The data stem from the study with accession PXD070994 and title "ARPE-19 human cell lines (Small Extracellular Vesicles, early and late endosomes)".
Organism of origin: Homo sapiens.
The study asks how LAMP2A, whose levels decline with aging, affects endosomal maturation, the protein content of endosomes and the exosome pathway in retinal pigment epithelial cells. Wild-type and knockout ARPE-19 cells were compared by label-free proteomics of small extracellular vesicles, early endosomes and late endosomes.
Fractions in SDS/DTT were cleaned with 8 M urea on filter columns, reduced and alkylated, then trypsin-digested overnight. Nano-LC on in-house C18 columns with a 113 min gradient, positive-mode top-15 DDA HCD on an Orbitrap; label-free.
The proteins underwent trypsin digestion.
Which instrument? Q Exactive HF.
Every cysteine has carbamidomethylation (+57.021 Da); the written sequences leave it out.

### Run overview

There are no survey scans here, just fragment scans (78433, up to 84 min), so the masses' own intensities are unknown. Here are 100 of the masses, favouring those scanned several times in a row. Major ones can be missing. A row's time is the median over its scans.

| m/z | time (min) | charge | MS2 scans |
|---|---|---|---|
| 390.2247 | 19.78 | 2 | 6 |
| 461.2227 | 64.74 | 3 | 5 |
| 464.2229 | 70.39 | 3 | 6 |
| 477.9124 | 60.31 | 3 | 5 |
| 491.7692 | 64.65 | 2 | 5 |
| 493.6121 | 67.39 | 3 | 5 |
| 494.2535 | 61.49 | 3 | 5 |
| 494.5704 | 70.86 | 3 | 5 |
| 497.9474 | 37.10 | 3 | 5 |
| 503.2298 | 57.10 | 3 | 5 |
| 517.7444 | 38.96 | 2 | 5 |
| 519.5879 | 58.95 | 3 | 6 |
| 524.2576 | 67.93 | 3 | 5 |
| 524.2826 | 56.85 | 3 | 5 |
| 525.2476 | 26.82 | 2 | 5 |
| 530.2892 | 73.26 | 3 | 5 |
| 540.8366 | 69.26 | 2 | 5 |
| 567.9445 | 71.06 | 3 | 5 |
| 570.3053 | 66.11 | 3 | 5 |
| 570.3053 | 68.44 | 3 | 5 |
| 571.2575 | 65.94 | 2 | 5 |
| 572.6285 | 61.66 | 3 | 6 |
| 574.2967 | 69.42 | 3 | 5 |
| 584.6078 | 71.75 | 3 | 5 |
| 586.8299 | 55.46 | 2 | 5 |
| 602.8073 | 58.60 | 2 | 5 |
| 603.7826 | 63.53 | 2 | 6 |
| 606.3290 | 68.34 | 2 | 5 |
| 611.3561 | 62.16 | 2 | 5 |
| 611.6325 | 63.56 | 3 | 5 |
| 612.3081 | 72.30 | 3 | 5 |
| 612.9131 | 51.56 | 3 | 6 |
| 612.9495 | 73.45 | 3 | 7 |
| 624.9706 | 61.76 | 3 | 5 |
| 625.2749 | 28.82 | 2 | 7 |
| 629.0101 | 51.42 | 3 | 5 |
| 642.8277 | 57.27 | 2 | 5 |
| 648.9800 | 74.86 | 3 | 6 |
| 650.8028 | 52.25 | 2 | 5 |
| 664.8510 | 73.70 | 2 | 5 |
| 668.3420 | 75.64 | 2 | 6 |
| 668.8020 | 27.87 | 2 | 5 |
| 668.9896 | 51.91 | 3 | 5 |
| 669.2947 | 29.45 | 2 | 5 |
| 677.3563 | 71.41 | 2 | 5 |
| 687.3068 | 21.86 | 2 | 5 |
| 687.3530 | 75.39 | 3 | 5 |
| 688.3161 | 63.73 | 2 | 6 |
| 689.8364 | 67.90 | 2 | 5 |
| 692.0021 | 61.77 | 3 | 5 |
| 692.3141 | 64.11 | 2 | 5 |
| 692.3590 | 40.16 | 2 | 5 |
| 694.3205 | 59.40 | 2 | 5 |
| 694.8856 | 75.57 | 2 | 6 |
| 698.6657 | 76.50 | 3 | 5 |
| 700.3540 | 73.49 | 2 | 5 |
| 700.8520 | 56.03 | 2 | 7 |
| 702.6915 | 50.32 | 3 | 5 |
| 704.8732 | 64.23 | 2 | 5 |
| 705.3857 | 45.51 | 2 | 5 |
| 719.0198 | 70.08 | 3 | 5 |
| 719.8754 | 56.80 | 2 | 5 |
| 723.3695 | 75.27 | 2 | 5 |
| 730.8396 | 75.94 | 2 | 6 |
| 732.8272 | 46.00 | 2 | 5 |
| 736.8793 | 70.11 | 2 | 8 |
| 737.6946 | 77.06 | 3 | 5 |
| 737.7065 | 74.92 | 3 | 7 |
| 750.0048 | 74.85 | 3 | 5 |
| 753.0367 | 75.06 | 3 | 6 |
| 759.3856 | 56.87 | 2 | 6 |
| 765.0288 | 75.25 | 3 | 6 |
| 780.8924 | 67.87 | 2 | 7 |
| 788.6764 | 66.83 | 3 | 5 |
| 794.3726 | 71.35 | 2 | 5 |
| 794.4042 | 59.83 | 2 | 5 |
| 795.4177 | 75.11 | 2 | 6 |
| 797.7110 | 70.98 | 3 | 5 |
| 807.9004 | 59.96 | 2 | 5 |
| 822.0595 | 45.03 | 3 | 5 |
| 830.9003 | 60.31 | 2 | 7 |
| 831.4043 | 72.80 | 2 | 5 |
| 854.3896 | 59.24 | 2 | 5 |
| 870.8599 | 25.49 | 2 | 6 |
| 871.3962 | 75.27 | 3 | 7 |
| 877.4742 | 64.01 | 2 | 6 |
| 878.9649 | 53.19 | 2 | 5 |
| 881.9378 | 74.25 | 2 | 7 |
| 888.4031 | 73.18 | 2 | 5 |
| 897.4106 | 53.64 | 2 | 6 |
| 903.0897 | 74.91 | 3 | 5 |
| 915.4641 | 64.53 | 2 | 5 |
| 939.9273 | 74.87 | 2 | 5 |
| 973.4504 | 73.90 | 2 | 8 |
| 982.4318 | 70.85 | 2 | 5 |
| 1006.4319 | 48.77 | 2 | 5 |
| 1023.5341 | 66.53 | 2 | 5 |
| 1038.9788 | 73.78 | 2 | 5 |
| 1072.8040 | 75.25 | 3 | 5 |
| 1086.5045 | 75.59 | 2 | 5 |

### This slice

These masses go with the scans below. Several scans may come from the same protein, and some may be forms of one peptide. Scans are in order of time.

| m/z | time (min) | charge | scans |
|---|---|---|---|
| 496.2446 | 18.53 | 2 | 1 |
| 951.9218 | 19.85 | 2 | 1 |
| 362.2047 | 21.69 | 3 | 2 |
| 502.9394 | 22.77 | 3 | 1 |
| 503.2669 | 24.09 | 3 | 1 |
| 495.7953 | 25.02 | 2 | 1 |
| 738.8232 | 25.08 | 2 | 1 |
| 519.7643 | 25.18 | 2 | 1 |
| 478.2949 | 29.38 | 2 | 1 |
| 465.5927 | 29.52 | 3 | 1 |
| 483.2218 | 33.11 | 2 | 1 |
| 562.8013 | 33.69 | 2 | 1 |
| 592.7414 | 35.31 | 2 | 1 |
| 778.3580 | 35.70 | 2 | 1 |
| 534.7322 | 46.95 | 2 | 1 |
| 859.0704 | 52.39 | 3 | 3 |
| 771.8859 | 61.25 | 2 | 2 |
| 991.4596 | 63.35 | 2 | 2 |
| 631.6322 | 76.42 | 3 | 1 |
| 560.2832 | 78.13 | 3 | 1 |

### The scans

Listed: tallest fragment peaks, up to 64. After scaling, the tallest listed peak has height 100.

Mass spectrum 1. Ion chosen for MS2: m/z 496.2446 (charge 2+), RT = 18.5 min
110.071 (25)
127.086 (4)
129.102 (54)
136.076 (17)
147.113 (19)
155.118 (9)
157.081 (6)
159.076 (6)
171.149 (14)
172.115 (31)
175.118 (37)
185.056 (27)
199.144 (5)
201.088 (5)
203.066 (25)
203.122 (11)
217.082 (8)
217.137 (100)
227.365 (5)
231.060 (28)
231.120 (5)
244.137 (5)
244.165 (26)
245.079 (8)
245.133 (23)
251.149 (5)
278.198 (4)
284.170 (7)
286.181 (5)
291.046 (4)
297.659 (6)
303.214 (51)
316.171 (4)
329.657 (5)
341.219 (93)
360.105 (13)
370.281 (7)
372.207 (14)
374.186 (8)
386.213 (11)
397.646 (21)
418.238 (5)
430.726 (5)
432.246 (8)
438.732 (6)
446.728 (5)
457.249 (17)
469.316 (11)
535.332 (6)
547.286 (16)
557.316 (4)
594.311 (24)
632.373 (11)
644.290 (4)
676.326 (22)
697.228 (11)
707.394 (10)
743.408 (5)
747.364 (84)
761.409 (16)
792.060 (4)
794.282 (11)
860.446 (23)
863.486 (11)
Peptide: MLAEEDKR
Probability: 90%
Other candidates: none
Protein: Golgin subfamily A member 4 (GOLGA4, Q13439)
Annotated peaks: 217.14 -> a2, 747.36 -> y6, 303.21 -> y2, 175.12 -> y1, 245.13 -> b2, 860.45 -> y7, 676.33 -> y5, 547.29 -> y4, 374.19 -> y6 2+, 418.24 -> y3, 430.73 -> y7 2+, 329.66 -> y5-H2O 2+, 316.17 -> b3

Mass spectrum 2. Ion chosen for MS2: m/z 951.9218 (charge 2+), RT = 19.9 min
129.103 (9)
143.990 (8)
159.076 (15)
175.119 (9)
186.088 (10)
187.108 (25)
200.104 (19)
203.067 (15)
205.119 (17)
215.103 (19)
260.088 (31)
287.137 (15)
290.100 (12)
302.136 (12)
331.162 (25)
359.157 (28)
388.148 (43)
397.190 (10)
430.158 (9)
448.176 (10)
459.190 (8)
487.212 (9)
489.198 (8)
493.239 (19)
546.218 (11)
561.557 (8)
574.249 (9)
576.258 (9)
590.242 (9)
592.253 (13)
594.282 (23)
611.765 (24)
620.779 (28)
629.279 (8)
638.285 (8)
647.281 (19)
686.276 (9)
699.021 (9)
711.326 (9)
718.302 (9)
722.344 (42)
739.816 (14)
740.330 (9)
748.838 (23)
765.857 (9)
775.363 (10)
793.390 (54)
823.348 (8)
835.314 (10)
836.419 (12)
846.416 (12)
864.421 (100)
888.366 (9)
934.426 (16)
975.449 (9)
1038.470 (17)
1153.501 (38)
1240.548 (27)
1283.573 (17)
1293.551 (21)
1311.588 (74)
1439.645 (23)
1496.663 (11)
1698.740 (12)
Peptide: KGGSYTQAASSDSAQGSDVS
Probability: 99%
Other candidates: none
Protein: HLA class I histocompatibility antigen, A alpha chain (HLA-A, P04439)
Annotated peaks: 864.42 -> b9, 1311.59 -> b14, 793.39 -> b8, 388.15 -> int. QGSD, 722.34 -> b7, 1153.50 -> b12, 260.09 -> int. GSD, 620.78 -> b13 2+, 359.16 -> int. GSDV, 1240.55 -> b13, 187.11 -> y2-H2O, 611.77 -> b13-H2O 2+, 748.84 -> b16 2+, 594.28 -> b6, 1439.65 -> b15, 1293.55 -> b14-H2O, 200.10 -> int. QA, 215.10 -> int. DV, 647.28 -> b14-H2O 2+, 493.24 -> b5, 1038.47 -> b11, 205.12 -> y2, 934.43 -> b10-NH3, 203.07 -> int. SD, 287.14 -> int. SAQ, 159.08 -> int. AS, 739.82 -> b16-H2O 2+, 592.25 -> y6, 302.14 -> y3-H2O, 1698.74 -> b18, 290.10 -> int. SSD, 846.42 -> b9-H2O, 1496.66 -> b16, 775.36 -> b8-H2O, 186.09 -> int. QG, 740.33 -> b16-NH3 2+, 711.33 -> b15-H2O 2+, 574.25 -> y6-H2O

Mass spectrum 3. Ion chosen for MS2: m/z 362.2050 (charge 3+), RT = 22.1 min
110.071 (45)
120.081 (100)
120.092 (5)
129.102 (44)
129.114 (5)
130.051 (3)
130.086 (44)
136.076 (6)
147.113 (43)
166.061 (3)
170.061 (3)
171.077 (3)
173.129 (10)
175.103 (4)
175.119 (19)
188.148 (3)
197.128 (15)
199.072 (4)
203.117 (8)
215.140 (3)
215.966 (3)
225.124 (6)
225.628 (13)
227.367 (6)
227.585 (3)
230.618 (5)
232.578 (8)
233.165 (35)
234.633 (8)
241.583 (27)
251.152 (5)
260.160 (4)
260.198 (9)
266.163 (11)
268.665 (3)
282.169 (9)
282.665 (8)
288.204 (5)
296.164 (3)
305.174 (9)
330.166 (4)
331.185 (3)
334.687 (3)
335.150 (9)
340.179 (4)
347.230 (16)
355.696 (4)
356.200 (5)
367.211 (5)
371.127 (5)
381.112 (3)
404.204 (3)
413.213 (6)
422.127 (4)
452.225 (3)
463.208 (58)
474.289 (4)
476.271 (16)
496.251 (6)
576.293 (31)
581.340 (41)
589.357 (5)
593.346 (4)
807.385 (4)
Peptide: HKTELESLK
Probability: 99%
Other candidates: none
Protein: Golgin subfamily A member 4 (GOLGA4, Q13439)
Annotated peaks: 110.07 -> imm. H, 129.10 -> y1-H2O, 130.09 -> y1-NH3, 147.11 -> y1, 476.27 -> y4, 347.23 -> y3, 266.16 -> b2, 260.20 -> y2, 305.17 -> b5 2+, 496.25 -> b4, 413.21 -> b7 2+, 589.36 -> y5, 367.21 -> b3, 356.20 -> precursor-H2O 3+, 175.10 -> b3-H2O 2+, 330.17 -> int. LES, 404.20 -> b7-H2O 2+, 296.16 -> b5-H2O 2+

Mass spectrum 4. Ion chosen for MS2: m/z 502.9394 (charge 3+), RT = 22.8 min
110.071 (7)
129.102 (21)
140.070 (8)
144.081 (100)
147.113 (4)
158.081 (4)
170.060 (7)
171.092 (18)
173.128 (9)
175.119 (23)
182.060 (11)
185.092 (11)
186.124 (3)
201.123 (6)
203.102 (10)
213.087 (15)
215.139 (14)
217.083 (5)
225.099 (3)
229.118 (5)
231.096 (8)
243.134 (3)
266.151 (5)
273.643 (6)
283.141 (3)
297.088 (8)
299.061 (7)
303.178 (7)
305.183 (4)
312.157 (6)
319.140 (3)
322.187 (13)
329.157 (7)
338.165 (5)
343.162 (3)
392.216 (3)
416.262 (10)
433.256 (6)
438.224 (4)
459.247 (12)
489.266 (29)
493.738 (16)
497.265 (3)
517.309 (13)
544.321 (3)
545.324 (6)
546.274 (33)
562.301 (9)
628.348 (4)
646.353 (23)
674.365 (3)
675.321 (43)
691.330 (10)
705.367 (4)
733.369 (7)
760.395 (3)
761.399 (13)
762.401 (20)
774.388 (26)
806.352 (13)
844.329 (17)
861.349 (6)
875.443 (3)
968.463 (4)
Peptide: RYLENGKETLQR
Probability: 99%
Other candidates: none
Protein: HLA class I histocompatibility antigen, A alpha chain (HLA-A, P04439) (or a close relative)
Annotated peaks: 546.27 -> b9 2+, 175.12 -> y1, 646.35 -> y5, 517.31 -> y4, 416.26 -> y3, 562.30 -> b4, 733.37 -> b6, 303.18 -> y2, 433.26 -> b3, 705.37 -> a6, 628.35 -> y5-H2O, 497.27 -> precursor-NH3 3+

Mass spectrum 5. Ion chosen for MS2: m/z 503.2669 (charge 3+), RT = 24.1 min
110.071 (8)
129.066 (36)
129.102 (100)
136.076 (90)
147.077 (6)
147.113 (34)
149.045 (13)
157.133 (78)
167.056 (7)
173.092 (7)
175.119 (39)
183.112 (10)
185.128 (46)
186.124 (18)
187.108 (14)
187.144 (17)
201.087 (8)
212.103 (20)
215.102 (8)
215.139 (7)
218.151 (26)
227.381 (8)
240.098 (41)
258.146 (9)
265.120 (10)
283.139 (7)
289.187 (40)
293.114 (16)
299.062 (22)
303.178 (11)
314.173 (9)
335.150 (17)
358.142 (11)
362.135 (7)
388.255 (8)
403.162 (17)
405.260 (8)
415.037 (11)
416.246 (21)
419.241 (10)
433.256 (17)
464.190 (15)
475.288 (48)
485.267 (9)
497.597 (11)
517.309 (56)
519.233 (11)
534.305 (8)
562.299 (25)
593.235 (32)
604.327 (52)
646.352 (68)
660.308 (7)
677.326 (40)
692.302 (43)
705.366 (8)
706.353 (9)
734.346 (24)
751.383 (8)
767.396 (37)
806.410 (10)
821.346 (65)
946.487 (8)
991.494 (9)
Compared with scan 4, this peptide measures about 0.98 Da heavier. Recurring here: scan 4's b3, b4, y1, y2, y4 and y5. Moved by the same mass: that scan's b6 to 734.35.
Peptide: RYLEN(deam)GKETLQR
Probability: 99%
Other candidates: none
Protein: HLA class I histocompatibility antigen, A alpha chain (HLA-A, P04439) (or a close relative)
Annotated peaks: 136.08 -> imm. Y, 646.35 -> y5, 517.31 -> y4, 677.33 -> b5, 175.12 -> y1, 562.30 -> b4, 734.35 -> b6, 433.26 -> b3, 497.60 -> precursor-NH3 3+, 303.18 -> y2, 706.35 -> a6, 991.49 -> b8, 534.31 -> a4, 405.26 -> a3, 946.49 -> y8

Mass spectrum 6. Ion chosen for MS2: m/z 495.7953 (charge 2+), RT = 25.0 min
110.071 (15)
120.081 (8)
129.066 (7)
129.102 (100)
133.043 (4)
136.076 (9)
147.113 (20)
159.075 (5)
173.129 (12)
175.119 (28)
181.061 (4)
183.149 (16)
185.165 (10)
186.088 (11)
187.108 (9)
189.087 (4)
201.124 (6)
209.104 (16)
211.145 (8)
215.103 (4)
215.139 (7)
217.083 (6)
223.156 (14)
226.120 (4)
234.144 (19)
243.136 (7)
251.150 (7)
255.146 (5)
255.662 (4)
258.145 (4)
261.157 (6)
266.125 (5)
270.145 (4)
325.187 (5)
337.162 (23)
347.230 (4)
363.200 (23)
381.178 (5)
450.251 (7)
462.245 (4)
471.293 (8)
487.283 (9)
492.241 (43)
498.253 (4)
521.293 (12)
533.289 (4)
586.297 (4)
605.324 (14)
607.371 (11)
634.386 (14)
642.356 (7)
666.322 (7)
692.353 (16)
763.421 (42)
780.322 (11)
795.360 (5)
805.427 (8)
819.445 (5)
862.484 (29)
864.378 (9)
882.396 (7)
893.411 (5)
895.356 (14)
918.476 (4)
Peptide: KVEISSLSK
Probability: 99%
Other candidates: none
Protein: Golgin subfamily A member 4 (GOLGA4, Q13439)
Annotated peaks: 129.10 -> y1-H2O, 763.42 -> y7, 862.48 -> y8, 147.11 -> y1, 234.14 -> y2, 634.39 -> y6, 521.29 -> y5, 487.28 -> precursor-NH3 2+, 211.15 -> b2-NH3, 347.23 -> y3

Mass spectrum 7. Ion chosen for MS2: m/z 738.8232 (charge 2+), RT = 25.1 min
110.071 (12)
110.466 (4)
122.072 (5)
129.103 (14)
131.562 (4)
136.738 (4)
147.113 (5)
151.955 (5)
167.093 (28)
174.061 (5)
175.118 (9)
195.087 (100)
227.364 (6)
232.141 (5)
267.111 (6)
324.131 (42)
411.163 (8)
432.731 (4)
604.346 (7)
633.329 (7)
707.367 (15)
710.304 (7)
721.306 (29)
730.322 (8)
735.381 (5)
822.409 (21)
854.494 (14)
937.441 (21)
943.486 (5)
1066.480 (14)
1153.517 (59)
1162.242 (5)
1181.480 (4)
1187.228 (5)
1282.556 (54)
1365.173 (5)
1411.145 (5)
Peptide: GHESEDSMSTLAGR
Probability: 99%
Other candidates: none
Protein: Neogenin (NEO1, Q92859)
Annotated peaks: 195.09 -> b2, 1153.52 -> y11, 1282.56 -> y12, 324.13 -> b3, 167.09 -> a2, 822.41 -> y8, 937.44 -> y9, 1066.48 -> y10, 110.07 -> imm. H, 175.12 -> y1, 411.16 -> b4, 710.30 -> y13 2+, 604.35 -> y6, 267.11 -> int. HE, 735.38 -> y7, 232.14 -> y2

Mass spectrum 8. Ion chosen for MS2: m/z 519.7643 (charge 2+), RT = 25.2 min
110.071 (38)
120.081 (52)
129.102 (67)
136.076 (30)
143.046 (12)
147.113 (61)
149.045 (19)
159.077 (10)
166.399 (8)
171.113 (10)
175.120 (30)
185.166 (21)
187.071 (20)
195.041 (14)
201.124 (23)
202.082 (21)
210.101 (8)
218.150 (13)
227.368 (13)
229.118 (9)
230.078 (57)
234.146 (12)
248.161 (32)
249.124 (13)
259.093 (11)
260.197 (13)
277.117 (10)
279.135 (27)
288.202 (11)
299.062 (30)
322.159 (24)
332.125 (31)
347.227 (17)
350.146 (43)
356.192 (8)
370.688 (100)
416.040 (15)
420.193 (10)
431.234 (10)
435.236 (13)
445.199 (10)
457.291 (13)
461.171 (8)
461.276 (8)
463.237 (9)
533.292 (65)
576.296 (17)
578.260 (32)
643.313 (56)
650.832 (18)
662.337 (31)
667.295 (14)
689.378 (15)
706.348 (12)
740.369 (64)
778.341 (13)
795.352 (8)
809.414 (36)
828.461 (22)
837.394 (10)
Peptide: (pyro)-QTHIDINSK
Probability: 99%
Other candidates: none
Protein: Erbin (ERBIN, Q96RT1)
Annotated peaks: 129.10 -> y1-H2O, 147.11 -> y1, 350.15 -> b3, 110.07 -> imm. H, 809.41 -> y7-NH3, 578.26 -> b5, 576.30 -> y5, 689.38 -> y6, 435.24 -> a4, 234.15 -> y2, 463.24 -> b4, 461.28 -> y4

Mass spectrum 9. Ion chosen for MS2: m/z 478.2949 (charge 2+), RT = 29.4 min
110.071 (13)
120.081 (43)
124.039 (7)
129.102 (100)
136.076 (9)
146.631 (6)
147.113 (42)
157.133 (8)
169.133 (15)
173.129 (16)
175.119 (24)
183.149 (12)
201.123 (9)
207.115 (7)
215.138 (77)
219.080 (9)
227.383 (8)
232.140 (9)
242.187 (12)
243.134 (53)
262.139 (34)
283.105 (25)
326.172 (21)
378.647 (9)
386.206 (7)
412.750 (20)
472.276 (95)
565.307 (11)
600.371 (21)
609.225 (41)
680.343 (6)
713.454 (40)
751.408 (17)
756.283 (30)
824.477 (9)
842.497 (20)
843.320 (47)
Peptide: LELKPIDK
Probability: 99%
Other candidates: none
Protein: Neogenin (NEO1, Q92859)
Annotated peaks: 129.10 -> y1-H2O, 472.28 -> y4, 215.14 -> a2, 243.13 -> b2, 147.11 -> y1, 713.45 -> y6, 262.14 -> y2, 600.37 -> y5, 326.17 -> int. PID, 842.50 -> y7, 412.75 -> y7-H2O 2+, 242.19 -> int. LK

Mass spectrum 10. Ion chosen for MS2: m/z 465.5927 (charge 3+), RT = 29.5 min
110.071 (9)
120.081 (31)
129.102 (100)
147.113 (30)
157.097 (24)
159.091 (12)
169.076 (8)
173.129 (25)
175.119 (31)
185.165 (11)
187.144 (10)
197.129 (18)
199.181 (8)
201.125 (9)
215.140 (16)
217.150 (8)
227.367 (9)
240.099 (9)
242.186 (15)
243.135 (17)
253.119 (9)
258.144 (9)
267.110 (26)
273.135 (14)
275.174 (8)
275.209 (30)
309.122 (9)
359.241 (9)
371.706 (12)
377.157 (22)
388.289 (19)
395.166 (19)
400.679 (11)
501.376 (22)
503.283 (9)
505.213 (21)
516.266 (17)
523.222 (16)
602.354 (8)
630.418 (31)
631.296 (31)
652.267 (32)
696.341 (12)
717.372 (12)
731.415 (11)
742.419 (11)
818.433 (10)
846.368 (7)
Peptide: EHQQELEILKK
Probability: 99%
Other candidates: none
Protein: Golgin subfamily A member 4 (GOLGA4, Q13439)
Annotated peaks: 129.10 -> y1-H2O, 652.27 -> b5, 630.42 -> y5, 275.21 -> y2, 147.11 -> y1, 267.11 -> b2, 501.38 -> y4, 377.16 -> b3-H2O, 505.21 -> b4-H2O, 388.29 -> y3, 395.17 -> b3, 523.22 -> b4, 110.07 -> imm. H

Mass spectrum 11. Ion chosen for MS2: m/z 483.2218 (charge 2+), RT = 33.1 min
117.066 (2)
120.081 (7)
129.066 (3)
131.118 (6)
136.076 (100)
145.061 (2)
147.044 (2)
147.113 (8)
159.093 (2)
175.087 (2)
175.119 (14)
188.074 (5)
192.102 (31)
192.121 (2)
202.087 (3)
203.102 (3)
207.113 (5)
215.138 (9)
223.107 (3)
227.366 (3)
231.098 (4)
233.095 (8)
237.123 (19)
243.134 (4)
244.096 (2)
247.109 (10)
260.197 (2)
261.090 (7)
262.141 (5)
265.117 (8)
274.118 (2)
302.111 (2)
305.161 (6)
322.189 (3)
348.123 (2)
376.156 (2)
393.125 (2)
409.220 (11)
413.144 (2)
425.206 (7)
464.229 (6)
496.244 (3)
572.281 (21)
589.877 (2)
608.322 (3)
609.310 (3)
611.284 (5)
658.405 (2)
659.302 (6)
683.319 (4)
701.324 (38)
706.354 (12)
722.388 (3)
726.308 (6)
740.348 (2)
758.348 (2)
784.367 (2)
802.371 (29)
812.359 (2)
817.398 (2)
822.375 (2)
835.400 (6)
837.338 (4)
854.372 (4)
Peptide: YTEYSFR
Probability: 99%
Other candidates: none
Protein: Neogenin (NEO1, Q92859)
Annotated peaks: 136.08 -> imm. Y, 701.32 -> y5, 802.37 -> y6, 572.28 -> y4, 237.12 -> a2, 175.12 -> y1, 409.22 -> y3, 247.11 -> b2-H2O, 265.12 -> b2, 120.08 -> imm. F, 305.16 -> y2-NH3, 683.32 -> y5-H2O, 231.10 -> int. TE, 322.19 -> y2, 203.10 -> int. TE-CO, 784.37 -> y6-H2O

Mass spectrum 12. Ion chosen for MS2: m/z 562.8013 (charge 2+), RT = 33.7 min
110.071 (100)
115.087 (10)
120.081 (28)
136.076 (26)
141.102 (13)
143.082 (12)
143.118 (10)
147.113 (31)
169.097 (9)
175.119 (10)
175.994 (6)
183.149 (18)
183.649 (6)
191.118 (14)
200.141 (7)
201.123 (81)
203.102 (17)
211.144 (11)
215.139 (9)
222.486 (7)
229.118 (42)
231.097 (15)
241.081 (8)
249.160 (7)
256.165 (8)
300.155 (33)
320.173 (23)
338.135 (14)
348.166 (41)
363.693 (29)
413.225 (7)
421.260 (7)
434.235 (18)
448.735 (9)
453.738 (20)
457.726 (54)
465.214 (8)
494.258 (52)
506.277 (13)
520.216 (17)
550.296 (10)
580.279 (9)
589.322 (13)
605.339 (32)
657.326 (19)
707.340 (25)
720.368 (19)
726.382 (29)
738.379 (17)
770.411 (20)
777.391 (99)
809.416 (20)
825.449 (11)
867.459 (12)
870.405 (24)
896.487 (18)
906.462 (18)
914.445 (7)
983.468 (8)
Peptide: DLAVHLEAEK
Probability: 99%
Other candidates: none
Protein: Golgin subfamily A member 4 (GOLGA4, Q13439)
Annotated peaks: 110.07 -> imm. H, 201.12 -> a2, 229.12 -> b2, 300.16 -> b3, 147.11 -> y1, 726.38 -> y6, 363.69 -> y6 2+, 896.49 -> y8, 589.32 -> y5, 825.45 -> y7, 413.23 -> y7 2+

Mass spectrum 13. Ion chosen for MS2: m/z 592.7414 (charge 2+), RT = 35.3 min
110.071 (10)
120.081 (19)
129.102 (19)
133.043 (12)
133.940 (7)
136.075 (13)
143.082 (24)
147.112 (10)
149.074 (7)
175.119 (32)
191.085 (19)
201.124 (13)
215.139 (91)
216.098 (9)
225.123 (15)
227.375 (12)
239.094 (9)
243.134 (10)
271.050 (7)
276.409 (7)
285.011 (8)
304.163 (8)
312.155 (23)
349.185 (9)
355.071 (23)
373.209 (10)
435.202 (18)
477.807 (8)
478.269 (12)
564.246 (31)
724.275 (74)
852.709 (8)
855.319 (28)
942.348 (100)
Peptide: ELSMCEMER
Probability: 99%
Other candidates: none
Protein: Uveal autoantigen with coiled-coil domains and ankyrin repeats (UACA, Q9BZF9)
Annotated peaks: 942.35 -> y7, 215.14 -> a2, 724.28 -> y5, 175.12 -> y1, 564.25 -> y4, 855.32 -> y6, 312.16 -> b3-H2O, 435.20 -> y3, 225.12 -> b2-H2O, 201.12 -> int. LS, 133.04 -> imm. C(cam), 243.13 -> b2, 304.16 -> y2

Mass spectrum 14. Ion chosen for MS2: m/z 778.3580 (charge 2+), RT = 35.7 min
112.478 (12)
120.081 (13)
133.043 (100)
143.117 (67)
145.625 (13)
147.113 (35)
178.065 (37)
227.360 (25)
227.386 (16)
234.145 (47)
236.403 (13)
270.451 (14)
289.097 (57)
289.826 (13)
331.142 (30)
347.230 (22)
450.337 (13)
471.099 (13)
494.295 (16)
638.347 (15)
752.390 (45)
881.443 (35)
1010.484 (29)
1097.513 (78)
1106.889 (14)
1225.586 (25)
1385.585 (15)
Peptide: GICQSEENGSFLSK
Probability: 99%
Other candidates: none
Protein: DENN domain-containing protein 10 (DENND10, Q8TCE6) (or a close relative)
Annotated peaks: 133.04 -> imm. C(cam), 1097.51 -> y10, 143.12 -> a2, 289.10 -> int. CQ, 234.15 -> y2, 752.39 -> y7, 881.44 -> y8, 147.11 -> y1, 331.14 -> b3, 1010.48 -> y9, 1225.59 -> y11, 347.23 -> y3, 494.30 -> y4, 1385.59 -> y12, 638.35 -> y6, 120.08 -> imm. F

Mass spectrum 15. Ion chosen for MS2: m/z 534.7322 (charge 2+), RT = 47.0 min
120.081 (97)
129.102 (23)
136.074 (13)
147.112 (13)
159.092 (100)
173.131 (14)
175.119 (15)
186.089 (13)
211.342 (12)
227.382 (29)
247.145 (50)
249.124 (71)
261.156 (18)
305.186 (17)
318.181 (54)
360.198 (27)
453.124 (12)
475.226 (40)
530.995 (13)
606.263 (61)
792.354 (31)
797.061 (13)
Peptide: EFWMDANR
Probability: 99%
Other candidates: none
Protein: Erbin (ERBIN, Q96RT1)
Annotated peaks: 159.09 -> imm. W, 120.08 -> imm. F, 249.12 -> a2, 606.26 -> y5, 475.23 -> y4, 792.35 -> y6, 360.20 -> y3, 175.12 -> y1, 186.09 -> int. AN

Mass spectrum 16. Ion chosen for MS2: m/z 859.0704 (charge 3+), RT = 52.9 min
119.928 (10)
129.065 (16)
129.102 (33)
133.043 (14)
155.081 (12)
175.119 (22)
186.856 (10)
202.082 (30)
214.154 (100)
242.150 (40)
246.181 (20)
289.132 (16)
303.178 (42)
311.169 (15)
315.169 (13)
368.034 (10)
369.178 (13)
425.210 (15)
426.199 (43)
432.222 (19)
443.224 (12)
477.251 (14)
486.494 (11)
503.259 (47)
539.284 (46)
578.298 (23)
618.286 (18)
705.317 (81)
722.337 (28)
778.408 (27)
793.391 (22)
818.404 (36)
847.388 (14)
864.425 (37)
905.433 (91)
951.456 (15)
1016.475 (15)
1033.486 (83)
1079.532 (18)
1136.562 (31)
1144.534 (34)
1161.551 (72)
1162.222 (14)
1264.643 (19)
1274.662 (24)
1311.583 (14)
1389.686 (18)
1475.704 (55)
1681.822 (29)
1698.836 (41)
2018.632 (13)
Relative to scan 2, the neutral mass is about 672.36 Da heavier. Recurring here: scan 2's b7, b8, b9 and b14.
Peptide: KGGSYTQAASSDSAQGSDVSLTACKV
Probability: 90%
Other candidates: none
Protein: HLA class I histocompatibility antigen, A alpha chain (HLA-A, P04439)
Annotated peaks: 1033.49 -> y21-NH3 2+, 705.32 -> b7-NH3, 864.43 -> b9, 1136.56 -> y11, 202.08 -> int. GGS, 722.34 -> b7, 778.41 -> y7, 578.30 -> y5, 793.39 -> b8, 246.18 -> y2, 1264.64 -> y12, 1079.53 -> y10, 289.13 -> b6-NH3 2+, 951.46 -> b10, 847.39 -> b9-NH3, 133.04 -> imm. C(cam), 477.25 -> y4, 1311.58 -> b14
Another precursor seems to contribute: QISNLQQSISDAEQR, charge 2, m/z 858.93; its peaks: 175.12 -> y1, 242.15 -> b2, 303.18 -> y2, 432.22 -> y3, 443.22 -> b4, 503.26 -> y4, 618.29 -> y5, 818.40 -> y7, 905.43 -> y8, 1161.55 -> y10, 1475.70 -> y13

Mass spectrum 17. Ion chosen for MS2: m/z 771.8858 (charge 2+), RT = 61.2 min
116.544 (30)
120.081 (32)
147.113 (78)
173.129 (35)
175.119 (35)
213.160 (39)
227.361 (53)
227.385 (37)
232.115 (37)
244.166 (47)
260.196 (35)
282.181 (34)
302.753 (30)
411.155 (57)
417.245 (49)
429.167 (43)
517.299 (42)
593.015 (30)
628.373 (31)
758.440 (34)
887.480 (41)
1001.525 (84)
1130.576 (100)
Peptide: (pyro)-QDTTLNELQEQLK
Probability: 99%
Other candidates: none
Protein: Golgin subfamily A member 4 (GOLGA4, Q13439)
Annotated peaks: 1001.53 -> y8, 147.11 -> y1, 411.16 -> b4-H2O, 429.17 -> b4, 517.30 -> y4, 887.48 -> y7, 260.20 -> y2, 758.44 -> y6

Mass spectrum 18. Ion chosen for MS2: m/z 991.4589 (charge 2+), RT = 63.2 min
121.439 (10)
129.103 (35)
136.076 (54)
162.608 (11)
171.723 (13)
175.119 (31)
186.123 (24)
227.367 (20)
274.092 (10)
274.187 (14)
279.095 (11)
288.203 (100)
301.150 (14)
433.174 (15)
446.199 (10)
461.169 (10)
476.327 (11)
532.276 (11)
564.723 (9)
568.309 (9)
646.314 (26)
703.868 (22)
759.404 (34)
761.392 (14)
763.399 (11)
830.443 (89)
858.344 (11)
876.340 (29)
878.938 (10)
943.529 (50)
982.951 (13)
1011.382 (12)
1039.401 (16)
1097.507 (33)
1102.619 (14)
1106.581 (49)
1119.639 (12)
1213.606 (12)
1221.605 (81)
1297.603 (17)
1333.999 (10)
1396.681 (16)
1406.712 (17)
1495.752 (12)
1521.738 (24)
Peptide: (pyro)-QDAYDGKDYIALNEDLR
Probability: 99%
Other candidates: none
Protein: HLA class I histocompatibility antigen, A alpha chain (HLA-A, P04439)
Annotated peaks: 288.20 -> y2, 830.44 -> y7, 1221.61 -> y10, 136.08 -> imm. Y, 943.53 -> y8, 1106.58 -> y9, 759.40 -> y6, 175.12 -> y1, 876.34 -> b8, 646.31 -> y5, 1521.74 -> y13, 186.12 -> int. GK, 703.87 -> y12 2+, 1406.71 -> y12, 1039.40 -> b9, 433.17 -> a4, 301.15 -> int. DGK, 761.39 -> y13 2+, 982.95 -> precursor-NH3 2+, 279.10 -> int. YD, 532.28 -> y4, 461.17 -> b4

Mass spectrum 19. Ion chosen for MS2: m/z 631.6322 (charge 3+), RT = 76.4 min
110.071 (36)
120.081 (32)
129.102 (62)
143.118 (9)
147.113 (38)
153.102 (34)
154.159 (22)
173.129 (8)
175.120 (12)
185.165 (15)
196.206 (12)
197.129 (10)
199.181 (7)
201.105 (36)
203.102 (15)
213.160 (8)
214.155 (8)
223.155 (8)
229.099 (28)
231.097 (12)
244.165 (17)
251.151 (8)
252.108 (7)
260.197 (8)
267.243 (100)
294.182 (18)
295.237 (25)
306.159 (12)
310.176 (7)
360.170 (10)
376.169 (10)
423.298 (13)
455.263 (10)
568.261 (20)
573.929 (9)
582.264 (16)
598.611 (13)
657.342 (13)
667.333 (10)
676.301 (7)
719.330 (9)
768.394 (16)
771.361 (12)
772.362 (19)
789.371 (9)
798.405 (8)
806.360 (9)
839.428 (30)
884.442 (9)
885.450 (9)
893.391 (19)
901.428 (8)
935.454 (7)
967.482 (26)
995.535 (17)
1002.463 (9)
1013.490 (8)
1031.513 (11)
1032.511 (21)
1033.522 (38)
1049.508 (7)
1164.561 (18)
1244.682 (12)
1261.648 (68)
Peptide: VGQEKEETVSSHFEMR
Probability: 99%
Other candidates: none
Protein: Golgin subfamily A member 4 (GOLGA4, Q13439)
Annotated peaks: 129.10 -> a2, 110.07 -> imm. H, 120.08 -> imm. F, 893.39 -> y7, 582.26 -> y4, 598.61 -> y15 3+, 306.16 -> y2, 175.12 -> y1, 360.17 -> y5 2+, 719.33 -> y5, 806.36 -> y6, 901.43 -> b8, 676.30 -> y11 2+

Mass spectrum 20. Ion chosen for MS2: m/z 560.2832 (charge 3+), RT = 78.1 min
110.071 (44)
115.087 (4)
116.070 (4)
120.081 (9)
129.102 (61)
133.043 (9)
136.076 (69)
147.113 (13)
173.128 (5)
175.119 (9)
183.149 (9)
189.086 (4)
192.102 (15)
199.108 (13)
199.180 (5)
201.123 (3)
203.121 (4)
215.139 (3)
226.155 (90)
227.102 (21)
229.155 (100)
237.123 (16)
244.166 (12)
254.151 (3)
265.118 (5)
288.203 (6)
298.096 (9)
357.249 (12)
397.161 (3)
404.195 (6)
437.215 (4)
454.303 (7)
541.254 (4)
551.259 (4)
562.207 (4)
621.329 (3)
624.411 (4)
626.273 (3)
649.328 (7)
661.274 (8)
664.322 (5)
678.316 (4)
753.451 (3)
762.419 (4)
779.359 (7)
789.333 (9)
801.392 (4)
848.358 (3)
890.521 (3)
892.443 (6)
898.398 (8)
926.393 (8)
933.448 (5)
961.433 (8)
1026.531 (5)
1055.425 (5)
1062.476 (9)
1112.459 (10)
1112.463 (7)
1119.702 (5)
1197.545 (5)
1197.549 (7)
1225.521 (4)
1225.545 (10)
Peptide: YTCHVQHEGLPKPL
Probability: 99%
Other candidates: none
Protein: HLA class I histocompatibility antigen, A alpha chain (HLA-A, P04439) (or a close relative)
Annotated peaks: 229.16 -> y2, 226.16 -> int. PK, 136.08 -> imm. Y, 110.07 -> imm. H, 237.12 -> a2, 357.25 -> y3, 1225.55 -> b10, 1112.46 -> b9, 789.33 -> b6, 133.04 -> imm. C(cam), 298.10 -> int. CH, 926.39 -> b7, 898.40 -> a7, 661.27 -> b5, 454.30 -> y4, 265.12 -> b2, 1197.55 -> a10, 437.22 -> int. HEGL, 562.21 -> b4, 624.41 -> y6, 753.45 -> y7

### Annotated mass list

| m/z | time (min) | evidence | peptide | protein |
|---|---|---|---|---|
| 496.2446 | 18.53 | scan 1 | MLAEEDKR | GOLGA4 |
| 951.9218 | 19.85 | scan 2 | KGGSYTQAASSDSAQGSDVS | HLA-A |
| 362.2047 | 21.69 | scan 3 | HKTELESLK | GOLGA4 |
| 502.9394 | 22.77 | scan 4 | RYLENGKETLQR | HLA-A (or a close relative) |
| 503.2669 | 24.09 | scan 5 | RYLEN(deam)GKETLQR | HLA-A (or a close relative) |
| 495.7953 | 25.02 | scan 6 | KVEISSLSK | GOLGA4 |
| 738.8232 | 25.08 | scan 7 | GHESEDSMSTLAGR | NEO1 |
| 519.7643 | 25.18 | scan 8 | (pyro)-QTHIDINSK | ERBIN |
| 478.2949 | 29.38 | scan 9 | LELKPIDK | NEO1 |
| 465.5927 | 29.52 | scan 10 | EHQQELEILKK | GOLGA4 |
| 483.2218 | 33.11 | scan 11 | YTEYSFR | NEO1 |
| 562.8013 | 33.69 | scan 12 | DLAVHLEAEK | GOLGA4 |
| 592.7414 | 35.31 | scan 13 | ELSMCEMER | UACA |
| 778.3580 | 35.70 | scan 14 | GICQSEENGSFLSK | DENND10 (or a close relative) |
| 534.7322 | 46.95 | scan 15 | EFWMDANR | ERBIN |
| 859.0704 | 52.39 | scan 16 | KGGSYTQAASSDSAQGSDVSLTACKV | HLA-A |
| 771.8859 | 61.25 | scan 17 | (pyro)-QDTTLNELQEQLK | GOLGA4 |
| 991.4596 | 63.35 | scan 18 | (pyro)-QDAYDGKDYIALNEDLR | HLA-A |
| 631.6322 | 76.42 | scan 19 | VGQEKEETVSSHFEMR | GOLGA4 |
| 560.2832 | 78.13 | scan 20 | YTCHVQHEGLPKPL | HLA-A (or a close relative) |

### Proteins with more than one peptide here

- Scans 1, 3, 6, 10, 12, 17 and 19: 7 peptides of Golgin subfamily A member 4 (GOLGA4, Q13439). These scans cover residues 589-598, 612-620, 1104-1116, 1162-1169, 1366-1374, 1755-1770 and 1959-1969 of its 2230 residues.
- Scans 2, 4, 5, 16, 18 and 20: 5 peptides of HLA class I histocompatibility antigen, A alpha chain (HLA-A, P04439). These scans cover residues 139-155, 194-205, 281-294 and 340-365 of its 365 residues. 2 of the peptides could also come from a close relative.
- Scans 7, 9 and 11: 3 peptides of Neogenin (NEO1, Q92859). These scans cover residues 602-608, 1170-1177 and 1217-1230 of its 1461 residues.
- Scans 8 and 15: 2 peptides of Erbin (ERBIN, Q96RT1). These scans cover residues 211-218 and 686-694 of its 1412 residues.